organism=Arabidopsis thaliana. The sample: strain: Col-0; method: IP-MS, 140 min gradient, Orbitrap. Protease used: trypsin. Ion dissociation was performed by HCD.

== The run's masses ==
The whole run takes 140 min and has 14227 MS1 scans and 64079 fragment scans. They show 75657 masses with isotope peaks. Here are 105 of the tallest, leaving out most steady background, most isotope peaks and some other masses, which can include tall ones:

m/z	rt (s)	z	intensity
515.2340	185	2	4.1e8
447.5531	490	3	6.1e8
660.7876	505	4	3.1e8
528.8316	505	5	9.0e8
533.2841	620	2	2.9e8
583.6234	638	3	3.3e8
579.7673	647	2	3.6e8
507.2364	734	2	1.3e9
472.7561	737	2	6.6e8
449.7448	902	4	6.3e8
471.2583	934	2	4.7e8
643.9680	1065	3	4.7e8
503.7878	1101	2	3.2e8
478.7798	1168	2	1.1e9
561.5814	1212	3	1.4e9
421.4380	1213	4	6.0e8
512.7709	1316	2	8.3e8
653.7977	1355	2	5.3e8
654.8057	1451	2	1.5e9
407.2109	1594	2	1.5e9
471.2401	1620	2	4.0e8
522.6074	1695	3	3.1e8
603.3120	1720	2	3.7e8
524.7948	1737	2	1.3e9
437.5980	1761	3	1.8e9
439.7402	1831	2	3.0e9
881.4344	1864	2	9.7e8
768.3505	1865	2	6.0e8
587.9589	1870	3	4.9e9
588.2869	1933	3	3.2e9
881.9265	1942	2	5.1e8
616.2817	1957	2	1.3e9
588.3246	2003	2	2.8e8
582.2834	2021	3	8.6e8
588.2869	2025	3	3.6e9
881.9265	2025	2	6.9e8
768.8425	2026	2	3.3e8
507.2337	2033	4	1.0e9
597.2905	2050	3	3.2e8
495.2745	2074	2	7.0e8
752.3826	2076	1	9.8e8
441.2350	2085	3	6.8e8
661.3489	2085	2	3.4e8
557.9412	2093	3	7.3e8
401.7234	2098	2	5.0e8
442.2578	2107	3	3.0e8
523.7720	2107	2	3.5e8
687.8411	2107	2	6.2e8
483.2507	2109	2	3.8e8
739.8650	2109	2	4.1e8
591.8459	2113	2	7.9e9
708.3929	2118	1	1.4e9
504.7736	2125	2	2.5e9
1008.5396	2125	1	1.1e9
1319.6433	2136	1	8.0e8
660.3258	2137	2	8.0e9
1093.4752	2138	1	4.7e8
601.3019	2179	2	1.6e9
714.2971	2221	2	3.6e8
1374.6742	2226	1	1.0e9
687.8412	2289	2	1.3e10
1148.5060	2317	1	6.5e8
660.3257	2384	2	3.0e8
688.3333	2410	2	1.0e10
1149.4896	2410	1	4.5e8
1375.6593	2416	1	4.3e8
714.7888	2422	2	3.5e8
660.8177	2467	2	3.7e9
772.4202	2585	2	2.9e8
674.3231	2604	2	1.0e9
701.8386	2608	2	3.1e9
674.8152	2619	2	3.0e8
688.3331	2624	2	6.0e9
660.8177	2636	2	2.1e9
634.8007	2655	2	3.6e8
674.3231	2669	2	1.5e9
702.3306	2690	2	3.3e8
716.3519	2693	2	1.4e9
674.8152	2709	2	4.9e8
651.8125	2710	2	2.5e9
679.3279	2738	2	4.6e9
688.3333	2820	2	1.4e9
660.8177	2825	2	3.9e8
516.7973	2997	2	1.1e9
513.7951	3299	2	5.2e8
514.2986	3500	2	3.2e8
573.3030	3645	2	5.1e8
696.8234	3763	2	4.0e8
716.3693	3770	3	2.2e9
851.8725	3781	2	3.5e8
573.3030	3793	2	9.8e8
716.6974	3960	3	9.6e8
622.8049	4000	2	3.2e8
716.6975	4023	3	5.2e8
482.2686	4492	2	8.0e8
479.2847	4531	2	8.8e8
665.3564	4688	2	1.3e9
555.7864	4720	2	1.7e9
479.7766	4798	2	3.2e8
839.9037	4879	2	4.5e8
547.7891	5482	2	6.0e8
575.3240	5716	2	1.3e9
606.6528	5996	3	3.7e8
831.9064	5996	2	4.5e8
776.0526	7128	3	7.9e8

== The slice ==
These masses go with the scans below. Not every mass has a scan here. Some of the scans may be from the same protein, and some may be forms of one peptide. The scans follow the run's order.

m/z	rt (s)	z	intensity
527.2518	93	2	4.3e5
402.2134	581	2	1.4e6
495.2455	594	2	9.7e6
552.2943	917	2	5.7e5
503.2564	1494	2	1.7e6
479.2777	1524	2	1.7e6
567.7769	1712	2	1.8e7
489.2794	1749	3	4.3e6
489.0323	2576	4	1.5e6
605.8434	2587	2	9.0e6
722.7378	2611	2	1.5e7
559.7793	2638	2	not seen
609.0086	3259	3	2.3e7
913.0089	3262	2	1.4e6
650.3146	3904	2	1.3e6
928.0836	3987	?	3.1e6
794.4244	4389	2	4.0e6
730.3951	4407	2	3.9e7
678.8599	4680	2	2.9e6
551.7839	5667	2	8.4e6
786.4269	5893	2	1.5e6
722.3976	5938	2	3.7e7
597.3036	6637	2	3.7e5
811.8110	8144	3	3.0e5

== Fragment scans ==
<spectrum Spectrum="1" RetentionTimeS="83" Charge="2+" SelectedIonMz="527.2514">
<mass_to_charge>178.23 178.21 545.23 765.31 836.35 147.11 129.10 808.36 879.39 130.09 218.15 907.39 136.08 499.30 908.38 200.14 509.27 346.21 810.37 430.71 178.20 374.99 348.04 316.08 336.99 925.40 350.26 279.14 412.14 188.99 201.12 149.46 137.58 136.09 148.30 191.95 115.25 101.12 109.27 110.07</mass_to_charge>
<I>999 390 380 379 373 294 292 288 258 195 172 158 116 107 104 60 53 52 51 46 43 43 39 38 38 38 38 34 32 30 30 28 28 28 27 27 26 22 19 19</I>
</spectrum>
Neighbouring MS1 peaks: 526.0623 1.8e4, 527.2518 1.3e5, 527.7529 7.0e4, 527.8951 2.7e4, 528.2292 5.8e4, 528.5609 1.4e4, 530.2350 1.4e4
Fragment annotation: {"b5": 545.23, "b7": 765.31, "b8": 836.35, "y1": 147.11, "y1-H2O": 129.10, "a8": 808.36, "y9-H2O": 879.39, "y1-NH3": 130.09, "y2": 218.15, "b9": 907.39, "imm(Y)": 136.08, "y2-H2O": 200.14, "y5": 509.27, "y4": 346.21, "y8": 810.37, "y2-NH3": 201.12}
Ranking:
- RSEGDYGAAK	firm, 99%
Source protein: Small ribosomal subunit protein uS5c (rps5, P93014)

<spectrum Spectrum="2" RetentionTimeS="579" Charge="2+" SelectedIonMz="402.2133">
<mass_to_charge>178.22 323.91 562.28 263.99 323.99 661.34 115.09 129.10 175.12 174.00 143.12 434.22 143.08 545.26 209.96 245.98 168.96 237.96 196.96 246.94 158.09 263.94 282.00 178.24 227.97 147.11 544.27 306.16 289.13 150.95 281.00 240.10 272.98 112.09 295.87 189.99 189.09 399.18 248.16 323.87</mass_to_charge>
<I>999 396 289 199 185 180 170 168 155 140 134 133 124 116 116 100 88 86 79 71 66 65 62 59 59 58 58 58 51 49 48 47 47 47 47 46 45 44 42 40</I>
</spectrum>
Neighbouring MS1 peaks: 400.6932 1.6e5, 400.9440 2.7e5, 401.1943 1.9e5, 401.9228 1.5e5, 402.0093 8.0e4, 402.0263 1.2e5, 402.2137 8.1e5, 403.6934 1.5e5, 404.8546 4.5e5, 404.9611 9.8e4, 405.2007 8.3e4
Fragment annotation: {"y4": 562.28, "y5": 661.34, "a2": 115.09, "y1": 175.12, "y3": 434.22, "b2": 143.08, "y1-NH3": 158.09, "y4-H2O": 544.27, "y2": 306.16, "y2-NH3": 289.13, "imm(R-NH3)": 112.09}
Ranking:
- AAVQQMR	firm, 99%
Source protein: Small ribosomal subunit protein uS5c (rps5, P93014)

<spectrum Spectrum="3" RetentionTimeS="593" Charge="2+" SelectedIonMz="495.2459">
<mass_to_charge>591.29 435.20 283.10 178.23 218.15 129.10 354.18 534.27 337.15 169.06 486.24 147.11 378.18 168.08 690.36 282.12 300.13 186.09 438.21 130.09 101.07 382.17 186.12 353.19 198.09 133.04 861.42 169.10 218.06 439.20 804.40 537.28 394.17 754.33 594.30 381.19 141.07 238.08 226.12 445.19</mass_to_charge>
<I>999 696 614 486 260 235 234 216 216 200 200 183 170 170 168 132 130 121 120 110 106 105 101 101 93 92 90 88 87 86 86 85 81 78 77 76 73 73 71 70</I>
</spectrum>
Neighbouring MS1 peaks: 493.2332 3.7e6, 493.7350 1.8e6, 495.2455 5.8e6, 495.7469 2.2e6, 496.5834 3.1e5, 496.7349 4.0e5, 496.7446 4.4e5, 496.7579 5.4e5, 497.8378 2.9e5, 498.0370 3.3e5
Fragment annotation: {"y6": 591.29, "y4": 435.20, "b3-NH3": 283.10, "y2": 218.15, "y1-H2O": 129.10, "y5": 534.27, "b2-NH3": 169.06, "p-H2O++": 486.24, "y1": 147.11, "y3": 378.18, "b2-H2O": 168.08, "y7": 690.36, "b3-H2O": 282.12, "b3": 300.13, "b2": 186.09, "b5-H2O": 438.21, "y1-NH3": 130.09, "a1": 101.07, "b4-NH3": 382.17, "imm(C(cam))": 133.04, "y9": 861.42, "internal GC[+57.0215]": 218.06, "b5-NH3": 439.20, "y8": 804.40, "b6-H2O": 537.28, "b8-H2O": 754.33, "b7-H2O": 594.30, "b4-H2O": 381.19}
Ranking:
- QGNVGVGC[+57.0215]AK	firm, 99%
Source protein: Small ribosomal subunit protein uS5c (rps5, P93014)

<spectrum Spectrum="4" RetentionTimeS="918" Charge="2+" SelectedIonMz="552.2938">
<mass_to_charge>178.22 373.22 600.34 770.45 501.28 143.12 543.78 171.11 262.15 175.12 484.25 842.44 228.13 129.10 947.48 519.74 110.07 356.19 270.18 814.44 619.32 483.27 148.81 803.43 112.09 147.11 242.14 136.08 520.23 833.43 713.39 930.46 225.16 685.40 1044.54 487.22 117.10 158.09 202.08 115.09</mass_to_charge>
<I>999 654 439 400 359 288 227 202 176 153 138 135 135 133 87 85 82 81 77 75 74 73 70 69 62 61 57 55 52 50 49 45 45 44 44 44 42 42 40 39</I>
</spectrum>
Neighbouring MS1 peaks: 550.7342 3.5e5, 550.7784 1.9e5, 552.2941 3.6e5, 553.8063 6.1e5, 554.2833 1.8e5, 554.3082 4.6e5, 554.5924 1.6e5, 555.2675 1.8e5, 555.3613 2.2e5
Fragment annotation: {"p-NH3++": 543.78, "y2": 262.15, "y1": 175.12, "b7": 842.44, "y8": 947.48, "a7": 814.44, "imm(R-NH3)": 112.09, "y7": 833.43, "b6": 713.39, "b4": 487.22, "y1-NH3": 158.09}
Ranking:
- RNSELLESR	good, 95%
Source protein: Filament-like plant protein 6 (FPP6, Q9C698)

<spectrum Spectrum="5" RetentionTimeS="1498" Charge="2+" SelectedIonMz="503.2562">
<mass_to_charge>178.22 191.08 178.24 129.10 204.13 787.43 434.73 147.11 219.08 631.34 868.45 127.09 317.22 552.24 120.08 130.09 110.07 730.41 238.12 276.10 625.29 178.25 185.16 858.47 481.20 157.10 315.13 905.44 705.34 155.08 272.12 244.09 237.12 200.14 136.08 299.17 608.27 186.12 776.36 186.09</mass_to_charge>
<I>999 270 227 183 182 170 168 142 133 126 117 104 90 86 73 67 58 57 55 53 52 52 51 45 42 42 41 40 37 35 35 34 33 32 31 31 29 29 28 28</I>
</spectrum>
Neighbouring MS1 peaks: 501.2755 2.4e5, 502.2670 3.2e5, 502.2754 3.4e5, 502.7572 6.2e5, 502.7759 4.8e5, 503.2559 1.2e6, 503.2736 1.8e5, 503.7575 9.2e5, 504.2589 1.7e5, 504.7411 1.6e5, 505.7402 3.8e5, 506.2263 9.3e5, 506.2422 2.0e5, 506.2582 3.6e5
Fragment annotation: {"a2": 191.08, "y1-H2O": 129.10, "y2": 204.13, "y8": 787.43, "y1": 147.11, "b2": 219.08, "y6": 631.34, "y3": 317.22, "y1-NH3": 130.09, "y7": 730.41, "b3": 276.10, "b7-CH4SO": 625.29, "y9": 858.47, "internal ENA": 315.13, "b2-CH4SO": 155.08, "internal NAL": 299.17, "y2-H2O": 186.12}
Ranking:
- M[+15.9949]AGVENALGK	firm, 99%
Source protein: Small ribosomal subunit protein uS5c (rps5, P93014)

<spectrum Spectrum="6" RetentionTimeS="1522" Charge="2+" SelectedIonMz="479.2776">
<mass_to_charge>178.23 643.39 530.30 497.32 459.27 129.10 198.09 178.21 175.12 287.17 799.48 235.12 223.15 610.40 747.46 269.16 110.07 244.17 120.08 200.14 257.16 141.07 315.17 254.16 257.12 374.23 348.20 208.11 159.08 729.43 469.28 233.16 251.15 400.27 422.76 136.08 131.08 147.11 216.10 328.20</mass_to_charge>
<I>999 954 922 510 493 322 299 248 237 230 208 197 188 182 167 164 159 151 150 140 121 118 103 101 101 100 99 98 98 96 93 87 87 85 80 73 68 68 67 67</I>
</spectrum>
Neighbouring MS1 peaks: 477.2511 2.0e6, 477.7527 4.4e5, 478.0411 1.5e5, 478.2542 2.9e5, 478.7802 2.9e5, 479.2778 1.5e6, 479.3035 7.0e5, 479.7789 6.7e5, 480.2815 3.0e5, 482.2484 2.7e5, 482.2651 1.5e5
Fragment annotation: {"y7": 643.39, "y6": 530.30, "y5": 459.27, "b3-H2O": 198.09, "y1": 175.12, "a4": 287.17, "y9": 799.48, "y2-NH3": 257.16, "b2-H2O": 141.07, "b4": 315.17, "internal AGGA": 257.12, "b2": 159.08, "a2": 131.08, "b3": 216.10, "y3-NH3": 328.20}
Ranking:
- GTGVIAGGAVR	firm, 99%
Source protein: Small ribosomal subunit protein uS5c (rps5, P93014)

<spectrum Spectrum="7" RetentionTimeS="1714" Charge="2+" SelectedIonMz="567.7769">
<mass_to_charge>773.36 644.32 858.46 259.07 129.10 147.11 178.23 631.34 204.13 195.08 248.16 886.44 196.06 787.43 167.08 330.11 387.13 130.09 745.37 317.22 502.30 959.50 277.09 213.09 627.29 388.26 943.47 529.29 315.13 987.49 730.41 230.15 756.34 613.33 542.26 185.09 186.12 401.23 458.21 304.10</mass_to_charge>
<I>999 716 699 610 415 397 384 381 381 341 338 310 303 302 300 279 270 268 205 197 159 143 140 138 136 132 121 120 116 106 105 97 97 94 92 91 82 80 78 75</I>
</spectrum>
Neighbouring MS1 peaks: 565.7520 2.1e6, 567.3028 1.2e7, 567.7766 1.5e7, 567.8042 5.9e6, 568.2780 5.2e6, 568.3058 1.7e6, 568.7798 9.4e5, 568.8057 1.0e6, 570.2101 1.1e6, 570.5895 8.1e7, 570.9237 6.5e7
Compared with scan 5, the neutral mass is about 129.04 Da heavier. Recurring here: scan 5's y1, y2, y3, y6, y7 and y8.
Fragment annotation: {"b2-H2O": 259.07, "y1-H2O": 129.10, "y1": 147.11, "y6": 631.34, "y2": 204.13, "y8": 787.43, "b3-H2O": 330.11, "b4-H2O": 387.13, "y1-NH3": 130.09, "y3": 317.22, "y5": 502.30, "b2": 277.09, "b2-CH4SO": 213.09, "y4": 388.26, "internal ENA": 315.13, "y10-H2O": 987.49, "y7": 730.41, "y6-H2O": 613.33, "y2-H2O": 186.12}
Ranking:
- EM[+15.9949]AGVENALGK	firm, 99%
Source protein: Small ribosomal subunit protein uS5c (rps5, P93014)

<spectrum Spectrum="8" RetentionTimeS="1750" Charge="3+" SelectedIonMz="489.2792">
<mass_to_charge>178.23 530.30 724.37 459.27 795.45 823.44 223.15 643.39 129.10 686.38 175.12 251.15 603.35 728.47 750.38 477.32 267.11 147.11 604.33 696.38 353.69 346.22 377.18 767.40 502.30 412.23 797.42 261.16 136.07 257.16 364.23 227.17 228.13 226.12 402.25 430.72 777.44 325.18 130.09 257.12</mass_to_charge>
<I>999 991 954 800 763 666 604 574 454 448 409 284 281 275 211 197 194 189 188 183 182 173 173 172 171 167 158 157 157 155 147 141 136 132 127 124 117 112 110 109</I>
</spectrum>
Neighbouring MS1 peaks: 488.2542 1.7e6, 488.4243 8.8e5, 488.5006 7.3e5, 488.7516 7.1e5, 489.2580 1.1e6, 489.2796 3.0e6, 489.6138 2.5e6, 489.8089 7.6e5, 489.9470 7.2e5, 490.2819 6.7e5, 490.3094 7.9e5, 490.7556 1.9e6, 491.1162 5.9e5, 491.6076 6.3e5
Against scan 6, this peptide measures about 508.28 Da heavier. The peaks in common include that scan's y1, y5, y6 and y7. Shifted by that mass: that scan's b3 to 724.37 (b8 here), b4 to 823.44 (b9 here).
Fragment annotation: {"y6": 530.30, "b8": 724.37, "y5": 459.27, "a9": 795.45, "b9": 823.44, "y7": 643.39, "y1": 175.12, "a8": 696.38, "b8-H2O++": 353.69, "b4": 412.23, "y2-NH3": 257.16, "internal GAV": 228.13, "y4": 402.25, "b7-H2O++": 325.18, "internal AGGA": 257.12}
Ranking:
- RPASPGTGVIAGGAVR	good, 90%
Source protein: Small ribosomal subunit protein uS5c (rps5, P93014)

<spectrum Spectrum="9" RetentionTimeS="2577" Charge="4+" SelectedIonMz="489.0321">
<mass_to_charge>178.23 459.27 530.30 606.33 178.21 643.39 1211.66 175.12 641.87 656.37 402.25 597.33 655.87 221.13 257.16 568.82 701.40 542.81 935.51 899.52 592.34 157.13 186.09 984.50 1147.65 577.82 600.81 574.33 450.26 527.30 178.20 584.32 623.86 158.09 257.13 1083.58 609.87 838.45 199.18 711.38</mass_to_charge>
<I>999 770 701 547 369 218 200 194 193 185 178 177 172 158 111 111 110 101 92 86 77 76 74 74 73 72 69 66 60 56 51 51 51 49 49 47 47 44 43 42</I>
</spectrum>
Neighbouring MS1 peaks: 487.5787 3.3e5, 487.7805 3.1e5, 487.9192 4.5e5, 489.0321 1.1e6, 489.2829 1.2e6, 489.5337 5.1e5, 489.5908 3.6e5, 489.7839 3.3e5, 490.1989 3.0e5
Compared with scan 8, the neutral mass is about 487.28 Da heavier. Recurring here: scan 8's y1, y4, y5, y6 and y7. Moved by the same mass: that scan's b4 to 899.52 (b8 here), b8 to 1211.66 (b12 here).
Fragment annotation: {"y5": 459.27, "y6": 530.30, "b12++": 606.33, "y7": 643.39, "b12": 1211.66, "y1": 175.12, "b13++ iso1": 656.37, "y4": 402.25, "b12-H2O++": 597.33, "b13++": 655.87, "y2-NH3": 257.16, "b11-H2O++": 568.82, "b8": 899.52, "internal AGG": 186.09, "b11++": 577.82, "b8++": 450.26, "b10++": 527.30, "y1-NH3": 158.09, "internal AGGA": 257.13}
Ranking:
- KVM[+15.9949]LRPASPGTGVIAGGAVR	good, 90%
Source protein: Small ribosomal subunit protein uS5c (rps5, P93014)

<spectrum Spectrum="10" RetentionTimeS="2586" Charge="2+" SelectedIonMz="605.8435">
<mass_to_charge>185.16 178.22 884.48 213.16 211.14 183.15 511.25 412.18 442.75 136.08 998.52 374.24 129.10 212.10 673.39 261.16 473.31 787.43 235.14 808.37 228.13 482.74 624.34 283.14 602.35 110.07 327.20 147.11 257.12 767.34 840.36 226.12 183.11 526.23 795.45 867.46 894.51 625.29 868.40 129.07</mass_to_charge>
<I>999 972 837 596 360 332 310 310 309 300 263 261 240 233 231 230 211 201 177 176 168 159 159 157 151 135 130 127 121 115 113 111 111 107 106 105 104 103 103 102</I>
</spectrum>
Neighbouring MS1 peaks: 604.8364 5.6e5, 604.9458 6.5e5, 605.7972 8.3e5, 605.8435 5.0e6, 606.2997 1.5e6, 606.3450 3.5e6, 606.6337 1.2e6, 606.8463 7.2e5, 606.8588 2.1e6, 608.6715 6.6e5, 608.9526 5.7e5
Fragment annotation: {"a2": 185.16, "y8": 884.48, "b2": 213.16, "internal PNAEV": 511.25, "internal PNAE": 412.18, "y8++": 442.75, "y9": 998.52, "y3": 374.24, "y1-H2O": 129.10, "internal NP": 212.10, "y6": 673.39, "y2": 261.16, "y4": 473.31, "y7": 787.43, "internal LN": 228.13, "internal PNAEVL": 624.34, "internal PNA": 283.14, "y5": 602.35, "b3": 327.20, "y1": 147.11, "y8-NH3": 867.46}
Ranking:
- VLNPNAEVLNK	firm, 99%
Source protein: T-complex protein 1 subunit zeta 1 (CCT6A, Q9M888) (or a close relative)

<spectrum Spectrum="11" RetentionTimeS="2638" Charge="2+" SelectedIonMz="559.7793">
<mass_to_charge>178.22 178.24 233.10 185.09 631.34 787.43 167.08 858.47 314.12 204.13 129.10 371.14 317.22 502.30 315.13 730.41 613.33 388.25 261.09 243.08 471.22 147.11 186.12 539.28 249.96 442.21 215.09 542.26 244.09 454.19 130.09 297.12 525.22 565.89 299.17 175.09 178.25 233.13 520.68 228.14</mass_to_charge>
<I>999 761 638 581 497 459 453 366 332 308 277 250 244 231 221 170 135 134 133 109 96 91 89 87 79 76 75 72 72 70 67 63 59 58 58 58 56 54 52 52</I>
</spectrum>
Relative to scan 7, this peptide measures about 16.00 Da lighter. Recurring here: scan 7's y1, y2, y3, y4, y5, y6, y7 and y8. Moved by the same mass: scan 7's b2 to 261.09.
Fragment annotation: {"a2": 233.10, "y6": 631.34, "y8": 787.43, "y9": 858.47, "b3-H2O": 314.12, "y2": 204.13, "y1-H2O": 129.10, "b4-H2O": 371.14, "y3": 317.22, "y5": 502.30, "internal ENA": 315.13, "y7": 730.41, "y6-H2O": 613.33, "y4": 388.25, "b2": 261.09, "b2-H2O": 243.08, "y1": 147.11, "y2-H2O": 186.12, "internal EN": 244.09, "y1-NH3": 130.09, "internal ENA-H2O": 297.12, "internal NAL": 299.17, "internal AGV": 228.14}
Ranking:
- EMAGVENALGK	firm, 99%
Source protein: Small ribosomal subunit protein uS5c (rps5, P93014)

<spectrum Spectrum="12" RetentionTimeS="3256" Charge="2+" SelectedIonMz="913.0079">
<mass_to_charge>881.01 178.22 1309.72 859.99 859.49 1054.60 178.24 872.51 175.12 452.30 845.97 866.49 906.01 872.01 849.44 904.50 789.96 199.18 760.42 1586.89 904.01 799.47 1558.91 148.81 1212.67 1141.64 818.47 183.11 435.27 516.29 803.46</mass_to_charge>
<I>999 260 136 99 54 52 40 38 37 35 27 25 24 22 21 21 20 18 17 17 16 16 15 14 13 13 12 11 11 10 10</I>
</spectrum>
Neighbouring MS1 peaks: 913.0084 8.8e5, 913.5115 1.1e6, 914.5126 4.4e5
Fragment annotation: {"p-CH4SO++": 881.01, "y15": 1309.72, "y12": 1054.60, "y1": 175.12, "b4-CH4SO": 452.30, "p-NH3++": 904.50, "y17++": 789.96, "b18-CH4SO": 1586.89, "p-H2O++": 904.01, "y9": 799.47, "y14": 1212.67, "y13": 1141.64, "b2-CH4SO": 183.11, "b4": 516.29}
Ranking:
- VM[+15.9949]LRPASPGTGVIAGGAVR	good, 90%
Source protein: Small ribosomal subunit protein uS5c (rps5, P93014)

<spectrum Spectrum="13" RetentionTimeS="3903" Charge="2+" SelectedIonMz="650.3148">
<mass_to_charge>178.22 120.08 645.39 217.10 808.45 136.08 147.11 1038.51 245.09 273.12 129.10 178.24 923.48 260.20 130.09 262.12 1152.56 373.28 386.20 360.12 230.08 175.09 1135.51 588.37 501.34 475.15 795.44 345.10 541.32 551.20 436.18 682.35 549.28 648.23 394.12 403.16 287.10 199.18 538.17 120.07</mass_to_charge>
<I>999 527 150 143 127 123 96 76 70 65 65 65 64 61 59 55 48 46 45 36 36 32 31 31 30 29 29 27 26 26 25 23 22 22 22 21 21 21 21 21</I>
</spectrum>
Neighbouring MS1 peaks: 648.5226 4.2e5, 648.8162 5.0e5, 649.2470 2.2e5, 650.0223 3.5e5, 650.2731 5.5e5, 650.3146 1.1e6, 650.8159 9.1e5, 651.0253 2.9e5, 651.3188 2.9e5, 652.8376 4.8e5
Fragment annotation: {"imm(F)": 120.08, "y6": 645.39, "y7": 808.45, "imm(Y)": 136.08, "y1": 147.11, "y9": 1038.51, "b2-NH3": 245.09, "internal GSQ": 273.12, "y1-H2O": 129.10, "y8": 923.48, "y2": 260.20, "y1-NH3": 130.09, "b2": 262.12, "y10": 1152.56, "y3": 373.28, "internal GSQI": 386.20, "b3-NH3": 360.12, "internal ND": 230.08, "y5": 588.37, "y4": 501.34, "b4-NH3": 475.15, "internal NDD": 345.10, "internal YGSQ": 436.18, "internal DDY": 394.12}
Ranking:
- FNDDYGSQILK	firm, 99%
Source protein: AT2G34560 protein (CCP1, B9DGC0)

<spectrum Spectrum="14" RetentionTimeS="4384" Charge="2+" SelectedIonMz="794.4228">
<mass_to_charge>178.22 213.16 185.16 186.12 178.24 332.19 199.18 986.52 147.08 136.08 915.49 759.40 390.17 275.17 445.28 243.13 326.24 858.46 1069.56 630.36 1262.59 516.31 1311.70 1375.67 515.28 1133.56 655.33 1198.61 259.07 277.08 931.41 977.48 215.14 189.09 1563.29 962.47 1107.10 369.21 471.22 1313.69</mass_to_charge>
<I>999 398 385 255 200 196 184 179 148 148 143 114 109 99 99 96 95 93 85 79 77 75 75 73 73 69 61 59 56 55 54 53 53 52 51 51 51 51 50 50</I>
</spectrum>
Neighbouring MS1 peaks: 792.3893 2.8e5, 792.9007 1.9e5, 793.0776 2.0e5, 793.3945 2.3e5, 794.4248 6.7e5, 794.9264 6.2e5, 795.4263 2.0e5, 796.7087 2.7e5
Fragment annotation: {"b2": 213.16, "a2": 185.16, "internal GK": 186.12, "y3": 332.19, "y10": 986.52, "y1": 147.08, "y9": 915.49, "y7": 759.40, "internal LEM[+15.9949]": 390.17, "y2": 275.17, "y4": 445.28, "internal LE": 243.13, "b3": 326.24, "y8": 858.46, "y11-CH4SO": 1069.56, "y6": 630.36, "y12": 1262.59, "y5": 516.31, "y13-CH4SO": 1311.70, "y13": 1375.67, "y11": 1133.56, "y12-CH4SO": 1198.61, "internal EM[+15.9949]-H2O": 259.07, "internal EM[+15.9949]": 277.08, "internal LE-CO": 215.14, "b13": 1313.69}
Ranking:
- IVLEM[+15.9949]AGVENALGKQ	firm, 99%
Source protein: Small ribosomal subunit protein uS5c (rps5, P93014)

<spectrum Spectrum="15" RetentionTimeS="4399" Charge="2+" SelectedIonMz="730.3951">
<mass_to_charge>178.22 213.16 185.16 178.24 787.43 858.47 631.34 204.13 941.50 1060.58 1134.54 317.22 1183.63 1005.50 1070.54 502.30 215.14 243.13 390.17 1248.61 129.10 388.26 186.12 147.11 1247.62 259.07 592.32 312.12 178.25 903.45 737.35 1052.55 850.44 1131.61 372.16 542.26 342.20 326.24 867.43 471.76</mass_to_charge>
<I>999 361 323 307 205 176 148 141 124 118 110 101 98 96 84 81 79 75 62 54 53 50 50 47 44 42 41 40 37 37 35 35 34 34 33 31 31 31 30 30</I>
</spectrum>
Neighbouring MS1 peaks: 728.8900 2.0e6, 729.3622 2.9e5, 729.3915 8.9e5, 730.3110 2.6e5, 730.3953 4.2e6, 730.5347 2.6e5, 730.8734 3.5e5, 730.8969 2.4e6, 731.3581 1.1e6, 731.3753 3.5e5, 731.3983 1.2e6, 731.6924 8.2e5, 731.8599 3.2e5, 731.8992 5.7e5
Relative to scan 14, the neutral mass is about 128.06 Da lighter. Recurring here: scan 14's b2 and b3. Shifted by that mass: that scan's y2 to 147.11 (y1 here), y3 to 204.13 (y2 here), y4 to 317.22 (y3 here), y5 to 388.26 (y4 here), y6 to 502.30 (y5 here).
Fragment annotation: {"b2": 213.16, "a2": 185.16, "y8": 787.43, "y9": 858.47, "y6": 631.34, "y2": 204.13, "y10-CH4SO": 941.50, "y11": 1134.54, "y3": 317.22, "y12-CH4SO": 1183.63, "y10": 1005.50, "y5": 502.30, "internal LE-CO": 215.14, "internal LE": 243.13, "internal LEM[+15.9949]": 390.17, "y1-H2O": 129.10, "y4": 388.26, "y2-H2O": 186.12, "y1": 147.11, "y12": 1247.62, "internal LEM[+15.9949]-H2O": 372.16, "internal VLE": 342.20, "b3": 326.24}
Ranking:
- IVLEM[+15.9949]AGVENALGK	firm, 99%
Source protein: Small ribosomal subunit protein uS5c (rps5, P93014)

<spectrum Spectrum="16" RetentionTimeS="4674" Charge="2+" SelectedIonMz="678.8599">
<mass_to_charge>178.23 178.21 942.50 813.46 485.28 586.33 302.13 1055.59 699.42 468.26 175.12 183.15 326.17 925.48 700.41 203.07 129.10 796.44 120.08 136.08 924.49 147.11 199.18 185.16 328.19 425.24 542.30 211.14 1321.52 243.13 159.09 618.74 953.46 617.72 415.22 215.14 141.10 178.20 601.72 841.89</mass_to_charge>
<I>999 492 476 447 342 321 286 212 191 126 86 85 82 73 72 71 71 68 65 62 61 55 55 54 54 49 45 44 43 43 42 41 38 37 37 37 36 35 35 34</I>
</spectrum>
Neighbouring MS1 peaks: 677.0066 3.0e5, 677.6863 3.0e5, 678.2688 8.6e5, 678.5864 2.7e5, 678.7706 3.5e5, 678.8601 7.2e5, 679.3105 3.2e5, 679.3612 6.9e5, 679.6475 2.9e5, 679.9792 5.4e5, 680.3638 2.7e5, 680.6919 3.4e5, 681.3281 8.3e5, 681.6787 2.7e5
Fragment annotation: {"y8": 942.50, "y7": 813.46, "y4": 485.28, "y5": 586.33, "b3": 302.13, "y9": 1055.59, "y6": 699.42, "y4-NH3": 468.26, "y1": 175.12, "y8-NH3": 925.48, "b2": 203.07, "y8-H2O": 924.49, "internal DVL": 328.19, "internal LE": 243.13, "b4": 415.22, "internal LT": 215.14}
Ranking:
- SDVLENLTPNVR	firm, 99%
Source protein: Nucleosome assembly protein 1;1 (NAP1;1, Q9SZI2)

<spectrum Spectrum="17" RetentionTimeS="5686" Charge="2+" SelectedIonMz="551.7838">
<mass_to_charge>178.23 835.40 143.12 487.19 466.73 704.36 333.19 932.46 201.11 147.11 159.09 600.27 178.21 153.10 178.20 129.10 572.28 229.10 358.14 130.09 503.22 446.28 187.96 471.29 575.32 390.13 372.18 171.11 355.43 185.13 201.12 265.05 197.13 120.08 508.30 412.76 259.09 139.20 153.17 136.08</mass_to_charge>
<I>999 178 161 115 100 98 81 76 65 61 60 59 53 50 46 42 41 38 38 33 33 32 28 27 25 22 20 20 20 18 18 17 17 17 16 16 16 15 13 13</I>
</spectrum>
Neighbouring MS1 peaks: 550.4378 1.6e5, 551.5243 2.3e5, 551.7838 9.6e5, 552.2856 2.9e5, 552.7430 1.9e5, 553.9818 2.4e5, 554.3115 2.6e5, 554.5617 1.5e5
Fragment annotation: {"y6": 835.40, "a2": 143.12, "internal PMEE": 487.19, "y7++": 466.73, "y5": 704.36, "y2": 333.19, "y7": 932.46, "y1": 147.11, "imm(W)": 159.09, "internal PMEEL": 600.27, "b2-H2O": 153.10, "y1-H2O": 129.10, "internal PME": 358.14, "y1-NH3": 130.09, "internal MEEL": 503.22, "y3": 446.28, "y4": 575.32, "internal MEE": 390.13, "internal EEL": 372.18, "b2": 171.11}
Ranking:
- GIPMEELWK	firm, 99%
Source protein: Small ribosomal subunit protein uS5c (rps5, P93014)

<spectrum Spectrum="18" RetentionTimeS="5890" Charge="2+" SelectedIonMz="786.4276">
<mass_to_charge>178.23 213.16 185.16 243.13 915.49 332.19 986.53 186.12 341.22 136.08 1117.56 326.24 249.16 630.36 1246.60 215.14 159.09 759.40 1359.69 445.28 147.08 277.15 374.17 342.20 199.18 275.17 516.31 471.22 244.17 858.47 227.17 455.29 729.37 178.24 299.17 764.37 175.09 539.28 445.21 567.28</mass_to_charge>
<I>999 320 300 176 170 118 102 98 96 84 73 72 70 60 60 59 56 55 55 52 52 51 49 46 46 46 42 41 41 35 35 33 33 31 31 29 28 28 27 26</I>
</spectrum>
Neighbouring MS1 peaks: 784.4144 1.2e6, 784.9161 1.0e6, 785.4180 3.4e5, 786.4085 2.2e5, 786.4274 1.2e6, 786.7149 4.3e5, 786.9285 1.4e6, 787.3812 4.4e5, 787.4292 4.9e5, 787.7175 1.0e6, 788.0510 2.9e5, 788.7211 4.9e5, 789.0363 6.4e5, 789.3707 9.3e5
Against scan 14, the neutral mass is about 15.99 Da lighter. Shared peaks include scan 14's y3, y4, y5, y6, y7, y8, y9 and y10. Shifted by that mass: scan 14's y11 to 1117.56, y12 to 1246.60, y13 to 1359.69.
Fragment annotation: {"b2": 213.16, "a2": 185.16, "internal LE": 243.13, "y9": 915.49, "y3": 332.19, "y10": 986.53, "internal GK": 186.12, "y11": 1117.56, "b3": 326.24, "y6": 630.36, "y12": 1246.60, "internal LE-CO": 215.14, "y7": 759.40, "y13": 1359.69, "y4": 445.28, "y1": 147.08, "internal LEM": 374.17, "internal VLE": 342.20, "y2": 275.17, "y5": 516.31, "y8": 858.47, "b4": 455.29, "internal NAL": 299.17, "internal LEMA": 445.21}
Ranking:
- IVLEMAGVENALGKQ	firm, 99%
Source protein: Small ribosomal subunit protein uS5c (rps5, P93014)

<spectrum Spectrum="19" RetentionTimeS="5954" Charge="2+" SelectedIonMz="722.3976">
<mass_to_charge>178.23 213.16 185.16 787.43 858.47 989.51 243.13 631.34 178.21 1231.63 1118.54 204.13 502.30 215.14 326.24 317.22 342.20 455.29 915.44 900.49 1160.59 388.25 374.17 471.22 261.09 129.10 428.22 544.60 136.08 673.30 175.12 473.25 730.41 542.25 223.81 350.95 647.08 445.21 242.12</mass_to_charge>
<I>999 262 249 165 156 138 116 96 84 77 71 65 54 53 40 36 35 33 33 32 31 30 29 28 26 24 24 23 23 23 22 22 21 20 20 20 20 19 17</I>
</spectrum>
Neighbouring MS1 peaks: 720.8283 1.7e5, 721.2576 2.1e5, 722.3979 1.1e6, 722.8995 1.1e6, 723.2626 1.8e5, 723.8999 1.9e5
Against scan 15, the neutral mass is about 15.99 Da lighter. The peaks in common include scan 15's b3, y2, y3, y4, y5, y6, y8 and y9. Shifted by that mass: that scan's y10 to 989.51, y11 to 1118.54, y12 to 1231.63.
Fragment annotation: {"b2": 213.16, "a2": 185.16, "y8": 787.43, "y9": 858.47, "y10": 989.51, "internal LE": 243.13, "y6": 631.34, "y12": 1231.63, "y11": 1118.54, "y2": 204.13, "y5": 502.30, "internal LE-CO": 215.14, "b3": 326.24, "y3": 317.22, "internal VLE": 342.20, "b4": 455.29, "y4": 388.25, "internal LEM": 374.17, "internal EM": 261.09, "y1-H2O": 129.10, "y7": 730.41, "internal LEMA": 445.21}
Ranking:
- IVLEMAGVENALGK	firm, 99%
Source protein: Small ribosomal subunit protein uS5c (rps5, P93014)

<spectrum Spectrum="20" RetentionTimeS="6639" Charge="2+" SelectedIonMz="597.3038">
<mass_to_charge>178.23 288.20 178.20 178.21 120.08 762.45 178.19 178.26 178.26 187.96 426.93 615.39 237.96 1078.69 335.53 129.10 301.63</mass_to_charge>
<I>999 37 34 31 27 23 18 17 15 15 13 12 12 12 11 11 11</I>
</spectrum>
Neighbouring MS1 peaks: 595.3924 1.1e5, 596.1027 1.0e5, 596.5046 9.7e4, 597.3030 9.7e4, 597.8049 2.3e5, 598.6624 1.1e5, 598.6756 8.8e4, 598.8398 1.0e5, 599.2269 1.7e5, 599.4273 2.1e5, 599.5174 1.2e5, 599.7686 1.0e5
Fragment annotation: -
Ranking: no reliable match

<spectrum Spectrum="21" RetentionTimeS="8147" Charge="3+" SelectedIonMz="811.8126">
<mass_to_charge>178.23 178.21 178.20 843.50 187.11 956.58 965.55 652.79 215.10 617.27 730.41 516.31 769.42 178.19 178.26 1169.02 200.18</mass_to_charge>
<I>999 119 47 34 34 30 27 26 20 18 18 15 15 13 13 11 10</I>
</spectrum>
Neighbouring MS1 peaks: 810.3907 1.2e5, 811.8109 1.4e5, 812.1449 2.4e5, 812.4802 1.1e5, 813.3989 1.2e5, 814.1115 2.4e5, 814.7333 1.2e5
Fragment annotation: {"y7": 843.50, "y8": 956.58, "b9": 965.55, "y6": 730.41, "y4": 516.31, "b7": 769.42}
Ranking:
- RQLINSGPVIASQLLLVDEVIR	good, 90%
Source protein: T-complex protein 1 subunit zeta 1 (CCT6A, Q9M888) (or a close relative)

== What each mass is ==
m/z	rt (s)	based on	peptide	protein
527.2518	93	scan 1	RSEGDYGAAK	rps5
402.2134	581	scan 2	AAVQQMR	rps5
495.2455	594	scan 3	QGNVGVGC[+57.0215]AK	rps5
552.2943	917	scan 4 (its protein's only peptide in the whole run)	RNSELLESR	FPP6 (rests on one peptide)
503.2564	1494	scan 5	M[+15.9949]AGVENALGK	rps5
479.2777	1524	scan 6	GTGVIAGGAVR	rps5
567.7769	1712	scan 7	EM[+15.9949]AGVENALGK	rps5
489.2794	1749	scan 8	RPASPGTGVIAGGAVR	rps5
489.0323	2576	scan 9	KVM[+15.9949]LRPASPGTGVIAGGAVR	rps5
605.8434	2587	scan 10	VLNPNAEVLNK	CCT6A (or a close relative)
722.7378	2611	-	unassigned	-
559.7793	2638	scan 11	EMAGVENALGK	rps5
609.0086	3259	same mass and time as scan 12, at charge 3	VM[+15.9949]LRPASPGTGVIAGGAVR	rps5
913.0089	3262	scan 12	VM[+15.9949]LRPASPGTGVIAGGAVR	rps5
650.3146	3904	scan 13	FNDDYGSQILK	CCP1
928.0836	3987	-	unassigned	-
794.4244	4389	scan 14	IVLEM[+15.9949]AGVENALGKQ	rps5
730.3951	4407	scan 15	IVLEM[+15.9949]AGVENALGK	rps5
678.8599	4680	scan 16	SDVLENLTPNVR	NAP1;1
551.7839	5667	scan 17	GIPMEELWK	rps5
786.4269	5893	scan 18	IVLEMAGVENALGKQ	rps5
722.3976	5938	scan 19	IVLEMAGVENALGK	rps5
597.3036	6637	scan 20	unassigned	-
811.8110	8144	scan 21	RQLINSGPVIASQLLLVDEVIR	CCT6A (or a close relative)

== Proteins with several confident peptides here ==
- Scans 1, 2, 3, 5, 6, 7, 8, 9, 11, 12, 14, 15, 17, 18 and 19: 12 peptides of Small ribosomal subunit protein uS5c (rps5, P93014). These scans cover residues 179-188, 221-264, 279-285 and 295-303 of its 303 residues.
- Scans 10 and 21: 2 peptides of T-complex protein 1 subunit zeta 1 (CCT6A, Q9M888). These scans cover residues 5-15 and 505-526 of its 535 residues. Each could also come from a close relative.